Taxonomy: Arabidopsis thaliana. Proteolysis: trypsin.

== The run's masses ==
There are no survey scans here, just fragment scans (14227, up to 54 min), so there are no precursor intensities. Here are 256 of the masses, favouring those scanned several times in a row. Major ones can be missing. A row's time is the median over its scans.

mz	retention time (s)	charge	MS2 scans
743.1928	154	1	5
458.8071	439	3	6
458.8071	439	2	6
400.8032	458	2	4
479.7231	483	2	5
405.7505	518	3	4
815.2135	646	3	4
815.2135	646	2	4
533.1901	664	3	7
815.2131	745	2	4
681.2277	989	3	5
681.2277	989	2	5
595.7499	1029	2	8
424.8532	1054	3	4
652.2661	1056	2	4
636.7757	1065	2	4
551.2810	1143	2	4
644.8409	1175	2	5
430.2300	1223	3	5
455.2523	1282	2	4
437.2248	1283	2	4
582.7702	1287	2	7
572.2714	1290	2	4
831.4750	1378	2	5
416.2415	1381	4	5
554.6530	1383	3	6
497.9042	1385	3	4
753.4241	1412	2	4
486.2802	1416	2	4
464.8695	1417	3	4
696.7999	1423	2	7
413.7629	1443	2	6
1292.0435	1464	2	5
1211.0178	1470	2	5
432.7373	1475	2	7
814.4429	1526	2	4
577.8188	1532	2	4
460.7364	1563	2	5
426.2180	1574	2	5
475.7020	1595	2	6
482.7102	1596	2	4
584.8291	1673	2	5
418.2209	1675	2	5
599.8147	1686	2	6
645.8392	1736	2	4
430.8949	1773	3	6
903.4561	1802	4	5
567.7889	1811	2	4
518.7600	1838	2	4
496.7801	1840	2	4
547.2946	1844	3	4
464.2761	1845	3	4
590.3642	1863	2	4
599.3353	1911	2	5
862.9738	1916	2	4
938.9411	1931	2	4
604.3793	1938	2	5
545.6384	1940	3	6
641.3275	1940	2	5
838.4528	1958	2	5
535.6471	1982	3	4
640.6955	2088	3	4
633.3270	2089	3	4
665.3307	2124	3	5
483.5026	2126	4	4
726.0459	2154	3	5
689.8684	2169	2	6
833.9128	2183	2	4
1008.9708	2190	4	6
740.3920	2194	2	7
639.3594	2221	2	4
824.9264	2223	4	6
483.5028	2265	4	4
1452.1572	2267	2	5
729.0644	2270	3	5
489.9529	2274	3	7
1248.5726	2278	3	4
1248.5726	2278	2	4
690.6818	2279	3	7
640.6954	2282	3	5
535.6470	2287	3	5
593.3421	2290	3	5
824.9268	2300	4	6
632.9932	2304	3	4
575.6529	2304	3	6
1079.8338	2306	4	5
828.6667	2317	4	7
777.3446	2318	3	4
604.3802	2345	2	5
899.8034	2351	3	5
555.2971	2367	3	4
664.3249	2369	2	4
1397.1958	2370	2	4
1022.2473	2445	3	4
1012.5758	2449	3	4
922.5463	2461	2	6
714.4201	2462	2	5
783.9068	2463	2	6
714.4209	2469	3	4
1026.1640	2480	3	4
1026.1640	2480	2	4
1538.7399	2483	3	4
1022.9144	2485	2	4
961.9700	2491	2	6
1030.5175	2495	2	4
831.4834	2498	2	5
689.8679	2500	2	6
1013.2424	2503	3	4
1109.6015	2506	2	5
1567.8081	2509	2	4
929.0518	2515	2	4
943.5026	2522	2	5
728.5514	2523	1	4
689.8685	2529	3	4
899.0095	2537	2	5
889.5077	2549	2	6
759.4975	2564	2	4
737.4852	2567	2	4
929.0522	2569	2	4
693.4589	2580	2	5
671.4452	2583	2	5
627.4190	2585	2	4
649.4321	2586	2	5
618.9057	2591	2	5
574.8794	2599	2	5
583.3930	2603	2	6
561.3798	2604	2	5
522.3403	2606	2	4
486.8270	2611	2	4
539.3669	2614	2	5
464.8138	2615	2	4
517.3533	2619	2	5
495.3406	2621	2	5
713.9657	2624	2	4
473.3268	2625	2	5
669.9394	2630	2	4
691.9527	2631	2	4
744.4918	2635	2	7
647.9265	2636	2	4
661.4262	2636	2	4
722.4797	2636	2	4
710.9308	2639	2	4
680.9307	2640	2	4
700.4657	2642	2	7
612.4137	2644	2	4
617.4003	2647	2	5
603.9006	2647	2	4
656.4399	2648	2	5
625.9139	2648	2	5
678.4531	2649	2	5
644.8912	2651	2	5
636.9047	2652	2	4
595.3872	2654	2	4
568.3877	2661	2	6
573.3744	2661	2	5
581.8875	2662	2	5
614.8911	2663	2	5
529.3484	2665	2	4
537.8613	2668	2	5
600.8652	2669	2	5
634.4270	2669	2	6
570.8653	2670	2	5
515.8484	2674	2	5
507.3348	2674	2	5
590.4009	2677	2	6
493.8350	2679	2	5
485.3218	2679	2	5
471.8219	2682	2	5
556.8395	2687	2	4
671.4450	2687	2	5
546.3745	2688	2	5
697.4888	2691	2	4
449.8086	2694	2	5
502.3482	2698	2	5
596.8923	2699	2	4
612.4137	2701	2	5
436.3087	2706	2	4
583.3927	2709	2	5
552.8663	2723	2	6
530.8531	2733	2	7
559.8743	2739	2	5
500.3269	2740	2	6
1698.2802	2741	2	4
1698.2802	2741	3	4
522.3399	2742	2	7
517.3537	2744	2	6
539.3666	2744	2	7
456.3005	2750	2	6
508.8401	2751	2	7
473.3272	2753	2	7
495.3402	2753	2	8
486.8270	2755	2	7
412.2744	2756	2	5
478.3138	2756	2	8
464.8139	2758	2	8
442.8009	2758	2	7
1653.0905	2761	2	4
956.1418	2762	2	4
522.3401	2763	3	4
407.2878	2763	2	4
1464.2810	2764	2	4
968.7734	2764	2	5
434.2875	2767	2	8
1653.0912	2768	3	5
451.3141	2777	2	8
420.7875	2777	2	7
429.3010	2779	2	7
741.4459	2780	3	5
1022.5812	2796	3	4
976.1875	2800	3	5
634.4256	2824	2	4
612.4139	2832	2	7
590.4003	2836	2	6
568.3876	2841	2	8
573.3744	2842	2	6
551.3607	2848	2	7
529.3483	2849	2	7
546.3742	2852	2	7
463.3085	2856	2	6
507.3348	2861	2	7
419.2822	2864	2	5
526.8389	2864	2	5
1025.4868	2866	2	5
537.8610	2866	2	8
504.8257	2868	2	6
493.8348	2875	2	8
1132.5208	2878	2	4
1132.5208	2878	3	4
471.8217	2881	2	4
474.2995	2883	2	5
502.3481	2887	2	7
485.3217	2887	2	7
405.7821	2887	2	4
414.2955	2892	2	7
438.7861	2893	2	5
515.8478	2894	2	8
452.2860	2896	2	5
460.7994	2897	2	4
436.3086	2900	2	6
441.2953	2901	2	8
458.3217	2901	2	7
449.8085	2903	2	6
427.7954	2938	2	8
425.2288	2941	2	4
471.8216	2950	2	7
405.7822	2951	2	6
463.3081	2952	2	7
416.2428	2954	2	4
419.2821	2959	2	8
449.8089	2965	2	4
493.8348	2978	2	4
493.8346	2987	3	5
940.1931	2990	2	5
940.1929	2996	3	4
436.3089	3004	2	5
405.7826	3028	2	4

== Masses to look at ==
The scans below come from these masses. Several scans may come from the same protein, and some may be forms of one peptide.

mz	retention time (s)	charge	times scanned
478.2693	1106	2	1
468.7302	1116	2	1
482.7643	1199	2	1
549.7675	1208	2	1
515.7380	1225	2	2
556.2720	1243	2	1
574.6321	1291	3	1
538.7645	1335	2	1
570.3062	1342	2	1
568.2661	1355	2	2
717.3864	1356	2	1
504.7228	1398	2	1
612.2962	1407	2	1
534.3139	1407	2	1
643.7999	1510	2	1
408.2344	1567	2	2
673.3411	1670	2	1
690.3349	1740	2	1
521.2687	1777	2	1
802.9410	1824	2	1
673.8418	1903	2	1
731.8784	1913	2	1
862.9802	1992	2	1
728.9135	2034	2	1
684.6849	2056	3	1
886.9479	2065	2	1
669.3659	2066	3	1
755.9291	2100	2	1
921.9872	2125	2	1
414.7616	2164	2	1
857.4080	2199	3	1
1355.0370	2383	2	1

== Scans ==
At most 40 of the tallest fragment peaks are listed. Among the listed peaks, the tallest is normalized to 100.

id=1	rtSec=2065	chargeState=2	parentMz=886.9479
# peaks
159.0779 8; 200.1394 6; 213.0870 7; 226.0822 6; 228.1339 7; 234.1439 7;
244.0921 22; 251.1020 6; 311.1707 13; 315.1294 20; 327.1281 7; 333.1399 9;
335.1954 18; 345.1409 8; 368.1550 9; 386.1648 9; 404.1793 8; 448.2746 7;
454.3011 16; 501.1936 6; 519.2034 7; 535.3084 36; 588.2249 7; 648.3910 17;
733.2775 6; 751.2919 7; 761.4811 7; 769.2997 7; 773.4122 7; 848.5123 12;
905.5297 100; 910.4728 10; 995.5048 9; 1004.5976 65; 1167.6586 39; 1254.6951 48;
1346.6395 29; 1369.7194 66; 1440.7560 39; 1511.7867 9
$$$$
Identified fragments: {"y2 +SK": 234.1439, "y3 +T": 335.1954, "y4 +L": 448.2746, "y5 +S": 535.3084, "y6 +I": 648.3910, "y7 +L": 761.4811, "y8 +S": 848.5123, "y9 +G": 905.5297, "y10 +V": 1004.5976, "y11 +Y": 1167.6586, "y12 +S": 1254.6951, "y13 +D": 1369.7194, "y14 +A": 1440.7560, "y15 +A": 1511.7867, "b4": 333.1399, "b5 +A": 404.1793, "b6 +D": 519.2034, "b8 +SY": 769.2997, "b3-H2O": 244.0921, "b4-H2O": 315.1294, "b5-H2O": 386.1648, "b6-H2O": 501.1936, "b7-H2O": 588.2249, "b8-H2O": 751.2919, "int. SA": 159.0779, "int. SY": 251.1020, "int. SAAD": 345.1409}
Match: SSSAADSYVGSLISLTSK (confidence 0.99)

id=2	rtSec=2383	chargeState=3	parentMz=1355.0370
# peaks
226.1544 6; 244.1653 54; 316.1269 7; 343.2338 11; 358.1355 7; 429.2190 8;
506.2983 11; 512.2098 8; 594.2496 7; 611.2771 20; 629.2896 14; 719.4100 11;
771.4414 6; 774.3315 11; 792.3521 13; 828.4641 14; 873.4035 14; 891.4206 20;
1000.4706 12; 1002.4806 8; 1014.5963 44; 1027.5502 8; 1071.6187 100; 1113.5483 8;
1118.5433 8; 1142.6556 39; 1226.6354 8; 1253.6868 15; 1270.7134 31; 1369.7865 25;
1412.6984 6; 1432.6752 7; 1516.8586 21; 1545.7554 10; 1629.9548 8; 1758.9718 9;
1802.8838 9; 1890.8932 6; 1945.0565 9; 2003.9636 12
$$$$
Identified fragments: {"y2 +PK": 244.1653, "y3 +V": 343.2338, "y4 +Y": 506.2983, "y6 +NV": 719.4100, "y9 +PVV": 1014.5963, "y10 +G": 1071.6187, "y11 +A": 1142.6556, "y12 +Q": 1270.7134, "y13 +V": 1369.7865, "y14 +F": 1516.8586, "y16 +EL": 1758.9718, "y17 +W": 1945.0565, "b3 +NQD": 358.1355, "b6 +ATV": 629.2896, "b7 +Y": 792.3521, "b8 +V": 891.4206, "b11 +GGL": 1118.5433, "b14 +DAQ": 1432.6752, "b15 +L": 1545.7554, "b19": 2003.9636, "y2-H2O": 226.1544, "y12-NH3": 1253.6868, "b5-H2O": 512.2098, "b6-H2O": 611.2771, "b8-H2O": 873.4035, "int. WE": 316.1269}
Match: NQDATVYVGGLDAQLSEELLWELFVQAGPVVNVYVPK with an M+2 precursor (confidence 0.99)

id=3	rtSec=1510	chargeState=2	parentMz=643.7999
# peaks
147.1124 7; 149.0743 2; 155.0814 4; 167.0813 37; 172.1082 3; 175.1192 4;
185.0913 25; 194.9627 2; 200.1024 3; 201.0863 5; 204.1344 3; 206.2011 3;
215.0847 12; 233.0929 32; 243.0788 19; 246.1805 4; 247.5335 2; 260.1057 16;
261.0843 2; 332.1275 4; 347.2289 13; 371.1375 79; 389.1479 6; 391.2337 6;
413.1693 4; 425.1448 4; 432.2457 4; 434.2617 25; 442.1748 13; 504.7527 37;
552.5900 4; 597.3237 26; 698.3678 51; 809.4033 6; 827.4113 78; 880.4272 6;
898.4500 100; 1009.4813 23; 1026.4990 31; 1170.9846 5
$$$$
Identified fragments: {"y1 +K": 147.1124, "y2 +V": 246.1805, "y3 +T": 347.2289, "y4 +S": 434.2617, "y5 +Y": 597.3237, "y6 +T": 698.3678, "y7 +E": 827.4113, "y8 +A": 898.4500, "y9 +Q": 1026.4990, "b3 +EMQ": 389.1479, "y7-H2O": 809.4033, "y9-NH3": 1009.4813, "y9-H2O(2+)": 504.7527, "b2-H2O": 243.0788, "b3-H2O": 371.1375, "b4-H2O": 442.1748, "a2": 233.0929, "int. QA-CO": 172.1082, "int. QA": 200.1024, "int. AE": 201.0863, "int. MQ": 260.1057}
Match: EMQAETYSTVK (confidence 0.99)

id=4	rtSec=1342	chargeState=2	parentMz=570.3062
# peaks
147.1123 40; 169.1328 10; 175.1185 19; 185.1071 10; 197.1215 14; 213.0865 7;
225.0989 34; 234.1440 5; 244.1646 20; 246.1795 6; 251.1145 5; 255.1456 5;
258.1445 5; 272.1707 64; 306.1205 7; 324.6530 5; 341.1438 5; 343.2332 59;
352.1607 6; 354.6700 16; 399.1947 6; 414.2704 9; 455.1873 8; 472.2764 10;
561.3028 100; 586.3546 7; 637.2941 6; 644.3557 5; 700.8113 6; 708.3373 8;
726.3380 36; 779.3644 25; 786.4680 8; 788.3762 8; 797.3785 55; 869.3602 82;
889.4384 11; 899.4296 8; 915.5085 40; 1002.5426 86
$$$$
Identified fragments: {"y1 +K": 147.1123, "y2 +V": 246.1795, "y3 +P": 343.2332, "y4 +A": 414.2704, "y6 +TA": 586.3546, "y8 +TV": 786.4680, "y9 +E": 915.5085, "y10 +S": 1002.5426, "b2 +HS": 225.0989, "b4 +ET": 455.1873, "b7 +VTA": 726.3380, "b8 +A": 797.3785, "b8(2+)": 399.1947, "b6-H2O": 637.2941, "b7-H2O": 708.3373, "b7-H2O(2+)": 354.6700, "b8-H2O": 779.3644, "parent-H2O(2+)": 561.3028}
Match: HSETVTAAPVK (confidence 0.99)

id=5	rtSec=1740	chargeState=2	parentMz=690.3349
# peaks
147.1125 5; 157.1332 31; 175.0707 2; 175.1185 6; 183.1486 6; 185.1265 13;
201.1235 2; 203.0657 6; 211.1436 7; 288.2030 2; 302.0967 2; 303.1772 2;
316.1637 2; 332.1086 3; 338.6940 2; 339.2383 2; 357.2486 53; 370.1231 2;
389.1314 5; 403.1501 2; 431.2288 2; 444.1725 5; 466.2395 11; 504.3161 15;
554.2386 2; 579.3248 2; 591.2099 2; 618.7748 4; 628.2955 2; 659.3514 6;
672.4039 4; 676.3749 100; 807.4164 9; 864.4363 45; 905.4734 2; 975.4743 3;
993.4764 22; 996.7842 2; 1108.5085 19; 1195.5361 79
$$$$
Identified fragments: {"y1 +R": 175.1185, "y2 +Q": 303.1772, "y3 +Y": 466.2395, "y4 +I": 579.3248, "y5 +P": 676.3749, "y6 +M": 807.4164, "y7 +G": 864.4363, "y8 +E": 993.4764, "y9 +D": 1108.5085, "y10 +S": 1195.5361, "b2 +AI": 185.1265, "y5-NH3": 659.3514, "y8-H2O": 975.4743, "a2": 157.1332, "int. SD-CO": 175.0707, "int. PI-CO": 183.1486, "int. IS": 201.1235, "int. SD": 203.0657, "int. PI": 211.1436, "int. DEG": 302.0967, "int. SDE": 332.1086, "int. SDEG": 389.1314}
Match: AISDEGMPIYQR (confidence 0.99)

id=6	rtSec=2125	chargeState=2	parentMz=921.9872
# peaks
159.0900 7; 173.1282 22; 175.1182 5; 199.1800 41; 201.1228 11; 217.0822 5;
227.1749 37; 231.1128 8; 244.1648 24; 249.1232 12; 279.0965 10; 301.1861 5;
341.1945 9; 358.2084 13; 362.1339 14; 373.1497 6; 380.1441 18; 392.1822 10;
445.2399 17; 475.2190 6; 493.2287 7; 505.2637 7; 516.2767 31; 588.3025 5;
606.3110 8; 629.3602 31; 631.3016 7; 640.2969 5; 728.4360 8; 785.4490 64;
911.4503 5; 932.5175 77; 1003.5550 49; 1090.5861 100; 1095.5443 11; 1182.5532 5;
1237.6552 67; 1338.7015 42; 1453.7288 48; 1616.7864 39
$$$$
Identified fragments: {"y2 +PK": 244.1648, "y3 +N": 358.2084, "y4 +S": 445.2399, "y5 +A": 516.2767, "y6 +I": 629.3602, "y8 +GV": 785.4490, "y9 +F": 932.5175, "y10 +A": 1003.5550, "y11 +S": 1090.5861, "y12 +F": 1237.6552, "y13 +T": 1338.7015, "y14 +D": 1453.7288, "y15 +Y": 1616.7864, "b2 +LL": 227.1749, "b4 +YD": 505.2637, "b5 +T": 606.3110, "b8 +FSA": 911.4503, "b5-H2O": 588.3025, "a2": 199.1800, "int. DT": 217.0822, "int. TF-H2O": 231.1128, "int. TF": 249.1232, "int. YD": 279.0965, "int. YDT-H2O": 362.1339, "int. YDT": 380.1441, "int. LYD": 392.1822, "int. LYDT": 493.2287}
Match: LLYDTFSAFGVIASNPK (confidence 0.99)

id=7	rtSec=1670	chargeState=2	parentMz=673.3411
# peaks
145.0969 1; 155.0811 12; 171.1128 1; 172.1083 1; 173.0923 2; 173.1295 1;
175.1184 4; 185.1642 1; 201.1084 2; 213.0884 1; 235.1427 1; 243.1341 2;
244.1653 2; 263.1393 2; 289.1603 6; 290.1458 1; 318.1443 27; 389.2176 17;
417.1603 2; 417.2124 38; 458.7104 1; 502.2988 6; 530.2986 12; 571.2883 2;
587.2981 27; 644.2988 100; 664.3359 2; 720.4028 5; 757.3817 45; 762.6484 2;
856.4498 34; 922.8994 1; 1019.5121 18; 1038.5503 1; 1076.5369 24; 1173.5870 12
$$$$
Identified fragments: {"y1 +R": 175.1184, "y2 +N": 289.1603, "y5 +PEE": 644.2988, "y6 +I": 757.3817, "y7 +V": 856.4498, "y8 +Y": 1019.5121, "y9 +G": 1076.5369, "y10 +P": 1173.5870, "y10(2+)": 587.2981, "b2 +AT": 173.0923, "b2-H2O": 155.0811, "b6-H2O": 571.2883, "a2": 145.0969, "parent-H2O(2+)": 664.3359, "int. YV-CO": 235.1427, "int. YV": 263.1393, "int. PGY": 318.1443, "int. PGYV": 417.2124, "int. PGYVI": 530.2986}
Match: ATPGYVIPEENR (confidence 0.99)

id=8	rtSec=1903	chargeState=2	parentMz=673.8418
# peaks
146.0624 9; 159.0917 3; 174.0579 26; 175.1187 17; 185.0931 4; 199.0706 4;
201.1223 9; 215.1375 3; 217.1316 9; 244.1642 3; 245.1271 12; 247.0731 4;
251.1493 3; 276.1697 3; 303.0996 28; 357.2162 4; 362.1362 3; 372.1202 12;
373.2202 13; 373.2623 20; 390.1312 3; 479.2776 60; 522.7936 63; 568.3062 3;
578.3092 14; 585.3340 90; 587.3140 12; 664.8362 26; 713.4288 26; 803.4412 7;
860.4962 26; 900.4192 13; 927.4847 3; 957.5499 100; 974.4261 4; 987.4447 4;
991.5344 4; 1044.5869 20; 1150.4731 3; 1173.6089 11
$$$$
Identified fragments: {"y1 +R": 175.1187, "y5": 585.3340, "y6 +K": 713.4288, "y6(2+)": 357.2162, "y7 +F": 860.4962, "y8 +P": 957.5499, "y8(2+)": 479.2776, "y9 +S": 1044.5869, "y9(2+)": 522.7936, "y10(2+) +E": 587.3140, "b1 +[Acetyl]-M": 174.0579, "b2 +E": 303.0996, "b3 +S": 390.1312, "b8": 974.4261, "y5-NH3": 568.3062, "y10-H2O(2+)": 578.3092, "b3-H2O": 372.1202, "a1": 146.0624, "a3": 362.1362, "parent-H2O(2+)": 664.8362, "int. SP": 185.0931, "int. PF-CO": 217.1316, "int. PF": 245.1271, "int. FK": 276.1697, "int. PFK": 373.2202}
Match: [Acetyl]-MESPFKPDVVR (confidence 0.99)

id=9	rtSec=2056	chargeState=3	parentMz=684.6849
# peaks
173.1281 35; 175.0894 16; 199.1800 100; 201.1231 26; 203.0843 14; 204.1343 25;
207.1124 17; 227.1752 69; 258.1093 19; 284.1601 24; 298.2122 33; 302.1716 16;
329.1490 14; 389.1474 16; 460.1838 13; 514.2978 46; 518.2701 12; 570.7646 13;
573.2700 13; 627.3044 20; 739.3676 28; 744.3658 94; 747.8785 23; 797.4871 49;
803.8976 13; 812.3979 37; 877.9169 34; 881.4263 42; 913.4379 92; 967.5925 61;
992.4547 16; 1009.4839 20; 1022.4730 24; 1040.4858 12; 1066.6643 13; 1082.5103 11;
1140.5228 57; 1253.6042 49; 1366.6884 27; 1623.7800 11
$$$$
Identified fragments: {"y2 +GK": 204.1343, "y4 +WQ": 518.2701, "y6 +PE": 744.3658, "y7 +H": 881.4263, "y8 +Q": 1009.4839, "y9 +M": 1140.5228, "y9(2+)": 570.7646, "y10 +L": 1253.6042, "y10(2+)": 627.3044, "y11 +L": 1366.6884, "y12(2+) +Q": 747.8785, "y13 +E": 1623.7800, "y13(2+)": 812.3979, "y14(2+) +M": 877.9169, "y15(2+) +A": 913.4379, "b2 +LL": 227.1752, "b3 +A": 298.2122, "y8-NH3": 992.4547, "y12-NH3(2+)": 739.3676, "a2": 199.1800, "int. AM-CO": 175.0894, "int. AM": 203.0843, "int. EQ": 258.1093, "int. MEQ": 389.1474, "int. AMEQ": 460.1838}
Match: LLAMEQLLMQHPEWQGK (confidence 0.99)

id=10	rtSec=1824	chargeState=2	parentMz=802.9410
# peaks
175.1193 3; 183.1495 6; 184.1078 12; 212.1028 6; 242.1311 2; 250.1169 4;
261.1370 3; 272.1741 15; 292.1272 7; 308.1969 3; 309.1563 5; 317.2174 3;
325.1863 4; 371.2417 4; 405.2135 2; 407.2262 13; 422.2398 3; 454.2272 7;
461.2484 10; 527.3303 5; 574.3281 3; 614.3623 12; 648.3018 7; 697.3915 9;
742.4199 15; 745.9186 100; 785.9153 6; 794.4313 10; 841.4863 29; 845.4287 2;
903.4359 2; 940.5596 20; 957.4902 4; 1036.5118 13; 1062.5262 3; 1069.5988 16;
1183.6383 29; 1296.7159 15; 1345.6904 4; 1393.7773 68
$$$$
Identified fragments: {"y1 +R": 175.1193, "y2 +P": 272.1741, "y3 +V": 371.2417, "y5 +GV": 527.3303, "y6 +S": 614.3623, "y7 +Q": 742.4199, "y8 +V": 841.4863, "y9 +V": 940.5596, "y10 +E": 1069.5988, "y11 +N": 1183.6383, "y12 +I": 1296.7159, "y13 +P": 1393.7773, "y13(2+)": 697.3915, "y14(2+) +P": 745.9186, "b2 +NP": 212.1028, "b3 +P": 309.1563, "b4 +I": 422.2398, "b3-NH3": 292.1272, "b4-NH3": 405.2135, "b6-NH3": 648.3018, "a2": 184.1078, "parent-NH3(2+)": 794.4313, "int. PPI": 308.1969, "int. PIN": 325.1863, "int. PINE": 454.2272}
Match: NPPINEVVQSGVVPR (confidence 0.99)

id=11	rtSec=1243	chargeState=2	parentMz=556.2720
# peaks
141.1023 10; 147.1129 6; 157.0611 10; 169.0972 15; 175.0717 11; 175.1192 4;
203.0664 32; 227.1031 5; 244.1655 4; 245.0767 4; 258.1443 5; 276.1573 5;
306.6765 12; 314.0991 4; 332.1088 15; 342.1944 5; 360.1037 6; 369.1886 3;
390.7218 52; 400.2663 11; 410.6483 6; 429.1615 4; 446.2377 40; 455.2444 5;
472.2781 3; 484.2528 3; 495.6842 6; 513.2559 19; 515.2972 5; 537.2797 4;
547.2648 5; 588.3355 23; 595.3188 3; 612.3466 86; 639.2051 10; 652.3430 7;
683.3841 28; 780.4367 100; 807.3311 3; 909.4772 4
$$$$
Identified fragments: {"y1 +K": 147.1129, "y2 +P": 244.1655, "y3 +R": 400.2663, "y4 +D": 515.2972, "y5 +P": 612.3466, "y5(2+)": 306.6765, "y6 +A": 683.3841, "y6(2+)": 342.1944, "y7 +P": 780.4367, "y7(2+)": 390.7218, "y8 +E": 909.4772, "y8(2+)": 455.2444, "b2 +SD": 203.0664, "b3 +E": 332.1088, "b4 +P": 429.1615, "y5-NH3": 595.3188, "y8-H2O(2+)": 446.2377, "b3-H2O": 314.0991, "a2": 175.0717, "parent-H2O(2+)": 547.2648, "int. PA-CO": 141.1023, "int. PA": 169.0972, "int. EP": 227.1031, "int. DE": 245.0767, "int. PDR": 369.1886, "int. PAPDR": 537.2797}
Match: SDEPAPDRPK (confidence 0.99)

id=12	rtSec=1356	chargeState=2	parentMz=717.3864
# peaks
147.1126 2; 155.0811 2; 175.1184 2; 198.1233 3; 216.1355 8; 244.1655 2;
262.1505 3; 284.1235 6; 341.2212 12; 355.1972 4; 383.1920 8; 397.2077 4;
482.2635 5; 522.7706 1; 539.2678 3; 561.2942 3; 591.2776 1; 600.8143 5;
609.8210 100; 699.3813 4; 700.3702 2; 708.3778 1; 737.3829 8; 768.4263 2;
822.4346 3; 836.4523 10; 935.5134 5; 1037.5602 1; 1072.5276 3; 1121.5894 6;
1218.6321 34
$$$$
Identified fragments: {"y1 +K": 147.1126, "y3 +SY": 397.2077, "y6 +KPD": 737.3829, "y7 +V": 836.4523, "y8 +V": 935.5134, "y10 +GE": 1121.5894, "y10(2+)": 561.2942, "y11 +P": 1218.6321, "y11(2+)": 609.8210, "b2 +SK": 216.1355, "b10": 1037.5602, "y5-H2O": 591.2776, "y11-H2O(2+)": 600.8143, "b2-H2O": 198.1233, "parent-H2O(2+)": 708.3778, "int. PG": 155.0811, "int. PGE": 284.1235, "int. PGEV": 383.1920, "int. PGEVV": 482.2635}
Match: SKPGEVVKPDSYK (confidence 0.99)

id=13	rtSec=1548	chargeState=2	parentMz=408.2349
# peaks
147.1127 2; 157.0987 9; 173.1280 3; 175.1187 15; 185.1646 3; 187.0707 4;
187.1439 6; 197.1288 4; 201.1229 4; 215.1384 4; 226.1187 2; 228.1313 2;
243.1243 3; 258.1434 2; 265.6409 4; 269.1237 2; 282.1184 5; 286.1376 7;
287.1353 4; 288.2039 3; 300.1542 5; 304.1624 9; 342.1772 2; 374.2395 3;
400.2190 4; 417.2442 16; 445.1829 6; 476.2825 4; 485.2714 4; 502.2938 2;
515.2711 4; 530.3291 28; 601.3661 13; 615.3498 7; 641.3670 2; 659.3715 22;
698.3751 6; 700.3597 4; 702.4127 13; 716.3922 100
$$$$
Identified fragments: {"y1 +R": 175.1187, "y2 +E": 304.1624, "y3 +I": 417.2442, "y4 +L": 530.3291, "y5 +E": 659.3715, "y6 +G": 716.3922, "b2 +VG": 157.0987, "b3 +E": 286.1376, "y2-NH3": 287.1353, "y3-NH3": 400.2190, "y5-H2O": 641.3670, "y6-H2O": 698.3751, "a3": 258.1434, "int. GE": 187.0707, "int. GEL": 300.1542}
Match: VGELIER (confidence 0.99)

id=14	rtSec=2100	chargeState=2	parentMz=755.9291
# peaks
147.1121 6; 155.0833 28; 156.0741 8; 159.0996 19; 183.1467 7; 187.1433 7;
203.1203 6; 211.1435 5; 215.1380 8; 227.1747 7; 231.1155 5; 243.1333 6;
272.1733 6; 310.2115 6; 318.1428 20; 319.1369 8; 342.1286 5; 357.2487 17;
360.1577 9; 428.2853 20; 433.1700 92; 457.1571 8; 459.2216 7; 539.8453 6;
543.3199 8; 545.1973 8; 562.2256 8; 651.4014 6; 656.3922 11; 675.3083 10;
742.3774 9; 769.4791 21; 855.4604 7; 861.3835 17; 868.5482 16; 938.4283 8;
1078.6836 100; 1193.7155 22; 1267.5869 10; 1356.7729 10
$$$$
Identified fragments: {"y1 +K": 147.1121, "y3 +PL": 357.2487, "y4 +A": 428.2853, "y6 +ID": 656.3922, "y7 +L": 769.4791, "y8 +V": 868.5482, "y10 +PI": 1078.6836, "y10(2+)": 539.8453, "y11 +D": 1193.7155, "y12 +Y": 1356.7729, "b2 +PG": 155.0833, "b3 +Y": 318.1428, "b4 +D": 433.1700, "b7 +PIV": 742.3774, "b8 +L": 855.4604, "int. PI-CO": 183.1467, "int. PI": 211.1435, "int. LI": 227.1747, "int. PIV": 310.2115, "int. PIVLID": 651.4014}
Match: PGYDPIVLIDAPLK (confidence 0.99)

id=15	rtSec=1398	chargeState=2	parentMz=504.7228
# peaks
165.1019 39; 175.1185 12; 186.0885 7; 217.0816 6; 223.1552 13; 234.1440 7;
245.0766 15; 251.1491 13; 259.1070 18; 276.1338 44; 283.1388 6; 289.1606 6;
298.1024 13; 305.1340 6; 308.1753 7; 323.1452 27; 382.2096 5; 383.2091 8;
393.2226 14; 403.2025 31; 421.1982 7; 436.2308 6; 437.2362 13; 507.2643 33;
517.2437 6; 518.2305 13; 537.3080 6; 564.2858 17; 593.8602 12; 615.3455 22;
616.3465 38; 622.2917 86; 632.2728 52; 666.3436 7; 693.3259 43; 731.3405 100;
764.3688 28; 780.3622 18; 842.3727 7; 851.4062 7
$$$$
Identified fragments: no ion series assigned
Match: unknown

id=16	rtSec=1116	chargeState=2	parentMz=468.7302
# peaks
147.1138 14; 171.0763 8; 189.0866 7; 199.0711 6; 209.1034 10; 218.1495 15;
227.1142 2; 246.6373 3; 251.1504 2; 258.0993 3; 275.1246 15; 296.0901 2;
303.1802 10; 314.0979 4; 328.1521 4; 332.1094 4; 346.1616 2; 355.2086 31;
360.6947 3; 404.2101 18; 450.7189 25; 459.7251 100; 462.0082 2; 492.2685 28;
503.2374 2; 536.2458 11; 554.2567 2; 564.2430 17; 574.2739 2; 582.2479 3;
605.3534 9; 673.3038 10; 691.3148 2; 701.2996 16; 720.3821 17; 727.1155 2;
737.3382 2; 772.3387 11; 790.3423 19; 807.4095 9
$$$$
Identified fragments: {"y1 +K": 147.1138, "y2 +A": 218.1495, "y3 +H": 355.2086, "y4 +H": 492.2685, "y4(2+)": 246.6373, "y5 +L": 605.3534, "y5(2+)": 303.1802, "y6 +D": 720.3821, "y6(2+)": 360.6947, "y7 +S": 807.4095, "y7(2+)": 404.2101, "b3 +ESD": 332.1094, "b5 +LH": 582.2479, "b7 +HA": 790.3423, "b2-H2O": 199.0711, "b3-H2O": 314.0979, "b5-H2O": 564.2430, "b6-H2O": 701.2996, "b7-H2O": 772.3387, "a2": 189.0866, "a5": 554.2567, "parent-H2O(2+)": 459.7251, "int. HA": 209.1034, "int. LH": 251.1504, "int. HH": 275.1246, "int. HHA": 346.1616, "int. DLHH": 503.2374}
Match: ESDLHHAK (confidence 0.99)

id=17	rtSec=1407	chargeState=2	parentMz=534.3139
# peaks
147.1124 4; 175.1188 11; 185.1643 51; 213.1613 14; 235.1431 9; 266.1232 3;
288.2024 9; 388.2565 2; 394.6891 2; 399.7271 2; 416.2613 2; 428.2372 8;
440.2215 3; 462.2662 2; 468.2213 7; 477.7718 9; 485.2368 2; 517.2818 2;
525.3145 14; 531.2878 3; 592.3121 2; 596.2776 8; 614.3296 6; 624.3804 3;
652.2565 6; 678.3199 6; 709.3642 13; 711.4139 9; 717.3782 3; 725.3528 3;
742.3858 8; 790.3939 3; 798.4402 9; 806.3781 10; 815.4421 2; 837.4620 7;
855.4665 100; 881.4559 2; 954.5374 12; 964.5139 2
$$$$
Identified fragments: {"y1 +K": 147.1124, "y3 +QL": 388.2565, "y4 +H": 525.3145, "y5 +V": 624.3804, "y6 +S": 711.4139, "y7 +S": 798.4402, "y7(2+)": 399.7271, "y8 +G": 855.4665, "y8(2+)": 428.2372, "y9 +V": 954.5374, "y9(2+)": 477.7718, "b2 +LV": 213.1613, "y8-H2O": 837.4620, "a2": 185.1643, "int. HQ": 266.1232}
Match: LVGSSVHQLK (confidence 0.99)

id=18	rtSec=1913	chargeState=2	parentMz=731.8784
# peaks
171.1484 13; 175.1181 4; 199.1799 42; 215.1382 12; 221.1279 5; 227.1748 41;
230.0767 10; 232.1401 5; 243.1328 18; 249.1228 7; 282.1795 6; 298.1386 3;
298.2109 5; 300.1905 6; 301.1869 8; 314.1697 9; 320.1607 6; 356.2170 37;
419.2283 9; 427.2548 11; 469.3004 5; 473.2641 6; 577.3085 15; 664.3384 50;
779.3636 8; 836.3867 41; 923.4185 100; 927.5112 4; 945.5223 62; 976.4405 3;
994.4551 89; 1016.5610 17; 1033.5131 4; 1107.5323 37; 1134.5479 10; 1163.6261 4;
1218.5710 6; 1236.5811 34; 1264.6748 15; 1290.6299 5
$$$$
Identified fragments: {"y1 +R": 175.1181, "y2 +G": 232.1401, "y5 +PTF": 577.3085, "y6 +S": 664.3384, "y7 +D": 779.3636, "y8 +G": 836.3867, "y9 +S": 923.4185, "y10 +A": 994.4551, "y11 +L": 1107.5323, "y12 +E": 1236.5811, "b2 +LL": 227.1748, "b3 +E": 356.2170, "b4 +L": 469.3004, "y10-H2O": 976.4405, "y12-H2O": 1218.5710, "a2": 199.1799, "int. LE-CO": 215.1382, "int. TF-CO": 221.1279, "int. LE": 243.1328, "int. TF": 249.1228, "int. ELA": 314.1697, "int. LELA": 427.2548}
Match: LLELASGDSPTFGR (confidence 0.99)

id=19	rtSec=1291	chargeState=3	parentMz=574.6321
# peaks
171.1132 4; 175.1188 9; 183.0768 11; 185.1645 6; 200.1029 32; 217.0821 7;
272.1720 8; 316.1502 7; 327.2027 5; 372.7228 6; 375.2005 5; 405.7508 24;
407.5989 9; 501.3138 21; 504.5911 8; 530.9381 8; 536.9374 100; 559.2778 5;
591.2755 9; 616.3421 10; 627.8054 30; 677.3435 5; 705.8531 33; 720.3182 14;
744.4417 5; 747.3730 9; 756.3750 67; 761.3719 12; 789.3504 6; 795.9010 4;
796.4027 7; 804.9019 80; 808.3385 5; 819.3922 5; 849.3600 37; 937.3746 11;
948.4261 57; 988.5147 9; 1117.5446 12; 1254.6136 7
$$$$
Identified fragments: {"y1 +R": 175.1188, "y2 +P": 272.1720, "y4 +TK": 501.3138, "y5 +D": 616.3421, "y6 +K": 744.4417, "y6(2+)": 372.7228, "y8 +ED": 988.5147, "y9 +E": 1117.5446, "y9(2+)": 559.2778, "y10 +H": 1254.6136, "y10(2+)": 627.8054, "y11(2+) +V": 677.3435, "y12(2+) +G": 705.8531, "y13(2+) +T": 756.3750, "y14(2+) +P": 804.9019, "y14(3+)": 536.9374, "y13-H2O(2+)": 747.3730, "y14-H2O(2+)": 795.9010, "int. DT": 217.0821, "int. TKP": 327.2027, "y14-H2O(2+) 13C": 796.4027}
Match: IPTGVHEEDKDTKPR (confidence 0.99)

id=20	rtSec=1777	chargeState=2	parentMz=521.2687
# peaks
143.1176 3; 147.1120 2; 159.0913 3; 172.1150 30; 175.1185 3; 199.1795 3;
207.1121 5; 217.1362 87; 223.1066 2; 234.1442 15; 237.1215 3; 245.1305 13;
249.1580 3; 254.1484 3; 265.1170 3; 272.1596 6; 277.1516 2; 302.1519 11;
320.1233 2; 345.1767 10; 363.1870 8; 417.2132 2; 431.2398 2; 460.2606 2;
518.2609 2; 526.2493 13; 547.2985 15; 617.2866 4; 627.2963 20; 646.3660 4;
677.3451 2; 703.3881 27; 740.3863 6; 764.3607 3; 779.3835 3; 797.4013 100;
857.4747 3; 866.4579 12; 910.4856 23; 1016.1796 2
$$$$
Identified fragments: {"y1 +K": 147.1120, "y2 +S": 234.1442, "y3 +E": 363.1870, "y4 +Y": 526.2493, "y5 +T": 627.2963, "y6 +L": 740.3863, "y7 +G": 797.4013, "y8 +L": 910.4856, "b2 +ML": 245.1305, "b3 +G": 302.1519, "y3-H2O": 345.1767, "y7-H2O": 779.3835, "a2": 217.1362, "int. TY-CO": 237.1215, "int. GLT-H2O": 254.1484, "int. TY": 265.1170, "int. GLT": 272.1596}
Match: MLGLTYESK (confidence 0.99)

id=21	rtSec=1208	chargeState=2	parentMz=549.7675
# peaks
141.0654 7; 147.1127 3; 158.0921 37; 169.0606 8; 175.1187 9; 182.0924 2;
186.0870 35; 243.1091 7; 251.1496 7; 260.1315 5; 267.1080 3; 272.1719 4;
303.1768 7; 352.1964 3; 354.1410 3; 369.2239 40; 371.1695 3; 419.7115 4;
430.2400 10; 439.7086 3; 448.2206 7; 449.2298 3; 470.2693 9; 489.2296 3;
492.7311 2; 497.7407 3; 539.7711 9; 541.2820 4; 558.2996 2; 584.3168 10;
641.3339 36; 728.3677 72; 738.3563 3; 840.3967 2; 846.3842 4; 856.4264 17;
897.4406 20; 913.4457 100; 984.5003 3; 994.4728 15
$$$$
Identified fragments: {"y1 +R": 175.1187, "y2 +P": 272.1719, "y3 +P": 369.2239, "y4 +T": 470.2693, "y5 +N": 584.3168, "y6 +G": 641.3339, "y7 +S": 728.3677, "y8 +Q": 856.4264, "y9 +G": 913.4457, "b2 +NA": 186.0870, "b3 +G": 243.1091, "b4 +Q": 371.1695, "y3-NH3": 352.1964, "y8-H2O(2+)": 419.7115, "y9-H2O(2+)": 448.2206, "b2-NH3": 169.0606, "b4-NH3": 354.1410, "a2": 158.0921}
Match: NAGQSGNTPPR (confidence 0.99)

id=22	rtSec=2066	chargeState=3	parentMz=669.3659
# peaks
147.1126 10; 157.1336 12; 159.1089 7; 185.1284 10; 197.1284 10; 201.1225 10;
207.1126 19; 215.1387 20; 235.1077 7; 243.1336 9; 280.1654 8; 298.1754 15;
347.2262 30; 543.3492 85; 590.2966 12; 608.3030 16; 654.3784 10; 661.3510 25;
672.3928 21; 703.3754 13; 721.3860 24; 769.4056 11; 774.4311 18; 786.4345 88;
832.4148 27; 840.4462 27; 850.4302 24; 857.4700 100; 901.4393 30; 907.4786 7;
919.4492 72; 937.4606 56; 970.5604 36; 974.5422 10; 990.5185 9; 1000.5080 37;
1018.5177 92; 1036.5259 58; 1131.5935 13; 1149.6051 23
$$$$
Identified fragments: {"y1 +K": 147.1126, "y3 +TV": 347.2262, "y5 +PV": 543.3492, "y6 +E": 672.3928, "y7 +N": 786.4345, "y8 +A": 857.4700, "y9 +L": 970.5604, "b2 +EL": 243.1336, "b5 +LDH": 608.3030, "b6 +L": 721.3860, "b7 +E": 850.4302, "b8 +S": 937.4606, "b9 +V": 1036.5259, "b10 +L": 1149.6051, "y6-H2O": 654.3784, "y7-NH3": 769.4056, "y8-NH3": 840.4462, "b5-H2O": 590.2966, "b6-H2O": 703.3754, "b7-H2O": 832.4148, "b8-H2O": 919.4492, "b9-H2O": 1018.5177, "b10-H2O": 1131.5935, "a2": 215.1387, "int. LA-CO": 157.1336, "int. LA": 185.1284, "int. PV": 197.1284, "int. VT": 201.1225, "int. PVT-H2O": 280.1654, "int. PVT": 298.1754}
Match: ELLDHLESVLANEPVTVK (confidence 0.99)

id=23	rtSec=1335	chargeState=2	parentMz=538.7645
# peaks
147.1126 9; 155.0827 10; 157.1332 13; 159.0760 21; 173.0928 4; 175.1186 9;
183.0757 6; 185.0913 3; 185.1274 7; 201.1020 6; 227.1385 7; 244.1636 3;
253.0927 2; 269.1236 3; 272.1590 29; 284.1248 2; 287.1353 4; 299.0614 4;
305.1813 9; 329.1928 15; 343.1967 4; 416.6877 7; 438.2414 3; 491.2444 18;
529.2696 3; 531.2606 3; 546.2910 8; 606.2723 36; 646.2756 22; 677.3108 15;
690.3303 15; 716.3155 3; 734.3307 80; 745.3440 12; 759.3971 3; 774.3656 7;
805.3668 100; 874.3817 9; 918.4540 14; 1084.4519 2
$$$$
Identified fragments: {"y1 +K": 147.1126, "y3 +SA": 305.1813, "y5 +GE": 491.2444, "y6 +N[Deamidated]": 606.2723, "y7 +A": 677.3108, "y8 +G": 734.3307, "y9 +A": 805.3668, "y10 +I": 918.4540, "b2 +SA": 159.0760, "b3 +I": 272.1590, "b4 +A": 343.1967, "y8-H2O": 716.3155, "a3": 244.1636, "int. AI-CO": 157.1332, "int. AI": 185.1274}
Match: SAIAGAN[Deamidated]GESAK (confidence 0.99)

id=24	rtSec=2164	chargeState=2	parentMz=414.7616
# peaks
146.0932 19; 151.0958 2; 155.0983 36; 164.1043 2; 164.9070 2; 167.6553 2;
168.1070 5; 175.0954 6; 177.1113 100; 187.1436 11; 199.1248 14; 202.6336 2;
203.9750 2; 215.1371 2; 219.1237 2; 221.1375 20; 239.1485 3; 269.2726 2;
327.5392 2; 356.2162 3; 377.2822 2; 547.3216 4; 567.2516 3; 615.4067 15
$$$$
Identified fragments: no ion series assigned
Match: not identified

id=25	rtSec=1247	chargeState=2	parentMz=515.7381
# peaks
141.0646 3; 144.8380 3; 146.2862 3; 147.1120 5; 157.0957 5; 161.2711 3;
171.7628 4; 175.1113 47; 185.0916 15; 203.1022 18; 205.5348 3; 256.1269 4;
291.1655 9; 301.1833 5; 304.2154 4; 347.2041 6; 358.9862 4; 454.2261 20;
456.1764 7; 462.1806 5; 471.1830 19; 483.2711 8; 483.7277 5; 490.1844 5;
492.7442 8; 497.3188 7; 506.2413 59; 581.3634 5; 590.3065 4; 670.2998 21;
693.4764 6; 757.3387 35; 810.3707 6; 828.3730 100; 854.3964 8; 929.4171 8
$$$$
Identified fragments: {"y1 +K": 147.1120, "y3 +GS": 291.1655, "y4 +Y": 454.2261, "y6 +SE": 670.2998, "y7 +S": 757.3387, "y8 +A": 828.3730, "y9 +T": 929.4171, "b2 +TT": 203.1022, "y8-H2O": 810.3707, "b2-H2O": 185.0916, "b3-H2O": 256.1269}
Match: TTASSEYGSK (confidence 0.99)

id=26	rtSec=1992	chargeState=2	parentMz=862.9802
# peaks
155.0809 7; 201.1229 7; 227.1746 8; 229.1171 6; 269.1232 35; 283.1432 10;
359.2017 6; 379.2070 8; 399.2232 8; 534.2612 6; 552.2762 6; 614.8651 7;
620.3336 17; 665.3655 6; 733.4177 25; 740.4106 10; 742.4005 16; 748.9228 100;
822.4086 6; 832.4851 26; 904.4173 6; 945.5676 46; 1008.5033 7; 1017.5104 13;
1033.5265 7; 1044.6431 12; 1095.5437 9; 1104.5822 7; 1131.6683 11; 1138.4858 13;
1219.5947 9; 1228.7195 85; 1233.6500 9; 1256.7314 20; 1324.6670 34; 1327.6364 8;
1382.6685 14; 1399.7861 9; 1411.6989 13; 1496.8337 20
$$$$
Identified fragments: {"y6": 620.3336, "y7 +I": 733.4177, "y8 +V": 832.4851, "y9 +L": 945.5676, "y10 +V": 1044.6431, "y11 +S": 1131.6683, "y12 +P": 1228.7195, "y12(2+)": 614.8651, "y14 +GN": 1399.7861, "y15 +P": 1496.8337, "y15(2+)": 748.9228, "b2 +VE": 229.1171, "y15-NH3(2+)": 740.4106, "a2": 201.1229, "int. PG": 155.0809, "int. PGN": 269.1232, "int. PGNPSV": 552.2762}
Match: VEPGNPSVLVISSSALR (confidence 0.99)

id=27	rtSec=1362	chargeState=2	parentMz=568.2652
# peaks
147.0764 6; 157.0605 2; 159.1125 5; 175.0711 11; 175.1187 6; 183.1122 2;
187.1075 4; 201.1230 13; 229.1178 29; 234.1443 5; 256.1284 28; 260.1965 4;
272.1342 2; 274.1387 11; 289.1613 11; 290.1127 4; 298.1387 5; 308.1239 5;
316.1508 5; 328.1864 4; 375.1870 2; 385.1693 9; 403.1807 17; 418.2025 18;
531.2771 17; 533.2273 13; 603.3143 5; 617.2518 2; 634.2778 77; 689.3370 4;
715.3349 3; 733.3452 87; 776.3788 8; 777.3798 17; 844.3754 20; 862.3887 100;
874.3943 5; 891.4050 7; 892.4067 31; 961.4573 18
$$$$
Identified fragments: {"y1 +R": 175.1187, "y2 +N": 289.1613, "y3 +E": 418.2025, "y4 +D": 533.2273, "y5 +T": 634.2778, "y6 +V": 733.3452, "y7 +E": 862.3887, "y8 +V": 961.4573, "b2 +SS": 175.0711, "b3 +V": 274.1387, "b4 +E": 403.1807, "y2-NH3": 272.1342, "y5-NH3": 617.2518, "y6-H2O": 715.3349, "y7-H2O": 844.3754, "b2-H2O": 157.0605, "b3-H2O": 256.1284, "b4-H2O": 385.1693, "a2": 147.0764, "a4": 375.1870, "int. SV-CO": 159.1125, "int. VT-H2O": 183.1122, "int. SV": 187.1075, "int. VT": 201.1230, "int. VE": 229.1178, "int. SVE-H2O": 298.1387, "int. SVE": 316.1508, "int. VEV": 328.1864}
Match: SSVEVTDENR (confidence 0.99)

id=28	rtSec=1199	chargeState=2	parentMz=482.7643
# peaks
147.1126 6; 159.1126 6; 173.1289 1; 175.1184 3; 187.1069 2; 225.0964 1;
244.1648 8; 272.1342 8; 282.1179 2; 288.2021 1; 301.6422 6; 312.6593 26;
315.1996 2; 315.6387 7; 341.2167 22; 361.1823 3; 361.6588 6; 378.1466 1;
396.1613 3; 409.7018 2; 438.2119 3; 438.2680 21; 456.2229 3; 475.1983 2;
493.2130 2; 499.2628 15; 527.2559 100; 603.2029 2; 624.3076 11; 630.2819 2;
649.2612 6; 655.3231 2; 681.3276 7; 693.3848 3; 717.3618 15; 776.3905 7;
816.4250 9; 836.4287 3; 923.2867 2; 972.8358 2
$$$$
Identified fragments: {"y1 +K": 147.1126, "y2 +P": 244.1648, "y3 +P": 341.2167, "y4 +P": 438.2680, "y7 +PSA": 693.3848, "b2 +RD": 272.1342, "b4 +PS": 456.2229, "b5 +A": 527.2559, "b6 +P": 624.3076, "b6(2+)": 312.6593, "b7(2+) +P": 361.1823, "b4-H2O": 438.2119, "a5": 499.2628}
Match: RDPSAPPPK (confidence 0.99)

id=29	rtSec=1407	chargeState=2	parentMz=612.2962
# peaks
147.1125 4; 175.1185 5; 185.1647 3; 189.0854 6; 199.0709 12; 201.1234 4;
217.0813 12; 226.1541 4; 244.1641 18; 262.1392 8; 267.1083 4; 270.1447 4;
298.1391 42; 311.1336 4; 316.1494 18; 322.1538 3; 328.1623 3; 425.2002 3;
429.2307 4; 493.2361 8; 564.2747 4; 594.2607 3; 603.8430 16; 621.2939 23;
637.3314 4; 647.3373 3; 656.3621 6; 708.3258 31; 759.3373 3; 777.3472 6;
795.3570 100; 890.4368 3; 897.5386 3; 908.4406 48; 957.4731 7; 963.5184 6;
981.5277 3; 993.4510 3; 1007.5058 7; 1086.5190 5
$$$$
Identified fragments: {"y1 +R": 175.1185, "y5": 493.2361, "y6 +A": 564.2747, "y7 +G": 621.2939, "y8 +S": 708.3258, "y9 +S": 795.3570, "y10 +I": 908.4406, "y11 +V": 1007.5058, "b2 +DT": 217.0813, "b3 +V": 316.1494, "b4 +I": 429.2307, "y9-H2O": 777.3472, "y10-H2O": 890.4368, "b2-H2O": 199.0709, "b3-H2O": 298.1391, "a2": 189.0854, "int. TV": 201.1234}
Match: DTVISSGASSSGR (confidence 0.99)

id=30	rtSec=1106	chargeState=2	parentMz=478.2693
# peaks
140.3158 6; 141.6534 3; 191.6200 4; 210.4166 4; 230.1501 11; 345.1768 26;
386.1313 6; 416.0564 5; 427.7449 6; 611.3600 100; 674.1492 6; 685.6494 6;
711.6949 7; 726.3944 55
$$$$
Identified fragments: {"y5": 611.3600, "y6 +D": 726.3944, "y7(2+) +K": 427.7449, "b2 +TK": 230.1501, "b3 +D": 345.1768}
Match: TKDPNRPK (confidence 0.90)

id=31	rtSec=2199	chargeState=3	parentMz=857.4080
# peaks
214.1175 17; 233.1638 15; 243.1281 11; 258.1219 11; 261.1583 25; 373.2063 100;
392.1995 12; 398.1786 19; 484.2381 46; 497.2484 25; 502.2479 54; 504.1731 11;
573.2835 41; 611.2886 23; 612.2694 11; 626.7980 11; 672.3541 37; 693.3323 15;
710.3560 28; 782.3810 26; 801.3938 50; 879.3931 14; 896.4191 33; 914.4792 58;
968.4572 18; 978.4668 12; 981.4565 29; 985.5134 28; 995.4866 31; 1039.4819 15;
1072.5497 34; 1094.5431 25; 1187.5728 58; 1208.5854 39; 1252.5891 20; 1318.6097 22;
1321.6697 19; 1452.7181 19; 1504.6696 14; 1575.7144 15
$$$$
Identified fragments: {"y3 +PEK": 373.2063, "y4 +E": 502.2479, "y5 +A": 573.2835, "y6 +V": 672.3541, "y7 +E": 801.3938, "y8 +L": 914.4792, "y9 +A": 985.5134, "y10 +S": 1072.5497, "y11 +D": 1187.5728, "y12 +M": 1318.6097, "y14 +DA": 1504.6696, "y15 +A": 1575.7144, "b2 +VN": 214.1175, "b4 +PW": 497.2484, "b5 +N": 611.2886, "b6 +V": 710.3560, "b8 +DA": 896.4191, "b9 +V": 995.4866, "b12 +ADA": 1252.5891, "y4-H2O": 484.2381, "y7-H2O(2+)": 392.1995, "b6-NH3": 693.3323, "b8-NH3": 879.3931, "b9-NH3": 978.4668, "int. NPW": 398.1786}
Match: VNPWNVDAVADAMDSALEVAEPEK (confidence 0.99)
Likely also present: FLMLNLNEIESSFR (2+), giving b2 261.1583, y8 981.4565, y9 1094.5431, y10 1208.5854, y11 1321.6697

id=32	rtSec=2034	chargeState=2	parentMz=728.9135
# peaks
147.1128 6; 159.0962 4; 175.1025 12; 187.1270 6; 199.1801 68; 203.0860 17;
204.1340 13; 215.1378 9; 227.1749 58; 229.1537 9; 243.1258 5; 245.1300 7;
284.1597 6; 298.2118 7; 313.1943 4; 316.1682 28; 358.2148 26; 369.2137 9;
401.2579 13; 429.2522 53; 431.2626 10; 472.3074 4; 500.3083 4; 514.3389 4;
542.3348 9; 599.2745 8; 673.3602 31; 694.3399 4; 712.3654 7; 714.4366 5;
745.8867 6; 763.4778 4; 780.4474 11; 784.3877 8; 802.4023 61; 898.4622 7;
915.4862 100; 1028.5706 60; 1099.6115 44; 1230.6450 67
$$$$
Identified fragments: {"y1 +K": 147.1128, "y2 +G": 204.1340, "y4 +NL": 431.2626, "y6 +NQ": 673.3602, "y7 +E": 802.4023, "y8 +L": 915.4862, "y9 +I": 1028.5706, "y10 +A": 1099.6115, "y11 +M": 1230.6450, "b2 +LI": 227.1749, "b3 +M": 358.2148, "b4 +A": 429.2522, "b5 +I": 542.3348, "y7-H2O": 784.3877, "y8-NH3": 898.4622, "a2": 199.1801, "a4": 401.2579, "a5": 514.3389, "int. MA": 203.0860, "int. IM": 245.1300, "int. AIL": 298.2118, "int. IMA": 316.1682}
Match: LIMAILENQNLGK (confidence 0.99)

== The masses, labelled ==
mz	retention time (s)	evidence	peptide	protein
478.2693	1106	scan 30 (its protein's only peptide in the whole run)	TKDPNRPK	HMGB5 (rests on one peptide)
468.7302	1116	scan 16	ESDLHHAK	EXA1
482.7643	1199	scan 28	RDPSAPPPK	GRP23
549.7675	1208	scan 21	NAGQSGNTPPR	GRP23
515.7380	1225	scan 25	TTASSEYGSK	Uncharacterized protein T12C14_230 (Q9LZN7)
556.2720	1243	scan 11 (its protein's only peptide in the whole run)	SDEPAPDRPK	BRIX1-2 (rests on one peptide)
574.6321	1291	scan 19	IPTGVHEEDKDTKPR	At4g22670
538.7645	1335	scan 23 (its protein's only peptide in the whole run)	SAIAGAN[Deamidated]GESAK	Y14 (rests on one peptide)
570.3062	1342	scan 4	HSETVTAAPVK	BRIX1-1
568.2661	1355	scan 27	SSVEVTDENR	At4g22670
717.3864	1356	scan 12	SKPGEVVKPDSYK	ATJ2
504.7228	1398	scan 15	unlabelled	-
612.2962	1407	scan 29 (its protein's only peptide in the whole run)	DTVISSGASSSGR	hypothetical protein (A0A178ULJ7) (rests on one peptide)
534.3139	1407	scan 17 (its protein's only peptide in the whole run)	LVGSSVHQLK	AHP3 (rests on one peptide)
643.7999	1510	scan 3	EMQAETYSTVK	TPS6
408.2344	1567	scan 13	VGELIER	TPS6
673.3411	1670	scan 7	ATPGYVIPEENR	hypothetical protein (A0A654GF01)
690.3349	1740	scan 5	AISDEGMPIYQR	ATJ3 (or a close relative)
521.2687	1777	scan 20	MLGLTYESK	TPS6
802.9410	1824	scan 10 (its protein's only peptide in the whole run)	NPPINEVVQSGVVPR	IMPA3 (rests on one peptide)
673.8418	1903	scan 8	[Acetyl]-MESPFKPDVVR	2,4-dienoyl-CoA reductase [(3E)-enoyl-CoA-producing] (A0A178V7H2)
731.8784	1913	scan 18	LLELASGDSPTFGR	TPS6
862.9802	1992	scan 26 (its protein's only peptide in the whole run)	VEPGNPSVLVISSSALR	hypothetical protein (A0A7G2EFV0) (rests on one peptide)
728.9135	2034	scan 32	LIMAILENQNLGK	GIF3
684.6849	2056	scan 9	LLAMEQLLMQHPEWQGK	TPS6
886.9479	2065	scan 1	SSSAADSYVGSLISLTSK	DCP5
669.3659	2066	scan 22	ELLDHLESVLANEPVTVK	TPS6
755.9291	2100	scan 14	PGYDPIVLIDAPLK	TPS6
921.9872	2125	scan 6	LLYDTFSAFGVIASNPK	Splicing factor 3B subunit 4 (Q8LAF1)
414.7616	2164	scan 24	unlabelled	-
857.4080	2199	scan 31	VNPWNVDAVADAMDSALEVAEPEK	TPS6
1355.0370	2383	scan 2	NQDATVYVGGLDAQLSEELLWELFVQAGPVVNVYVPK with an M+2 precursor	Splicing factor 3B subunit 4 (Q8LAF1)

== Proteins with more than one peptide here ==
- Scans 2 and 6: 2 peptides of Splicing factor 3B subunit 4 (Q8LAF1). These scans cover residues 22-58 and 127-143 of its 363 residues.
- Scans 3, 9, 13, 14, 18, 20, 22 and 31: 8 peptides of Alpha,alpha-trehalose-phosphate synthase [UDP-forming] 6 (TPS6, Q94AH8). These scans cover residues 9-22, 284-292, 332-338, 363-379, 398-408, 417-430, 505-528 and 737-754 of its 860 residues.
- Scans 19 and 27: 2 peptides of FAM10 family protein At4g22670 (At4g22670, Q93YR3). These scans cover residues 42-56 and 111-120 of its 441 residues.
- Scans 21 and 28: 2 peptides of Pentatricopeptide repeat-containing protein At1g10270 (GRP23, Q9SY69). These scans cover residues 118-126 and 608-618 of its 913 residues.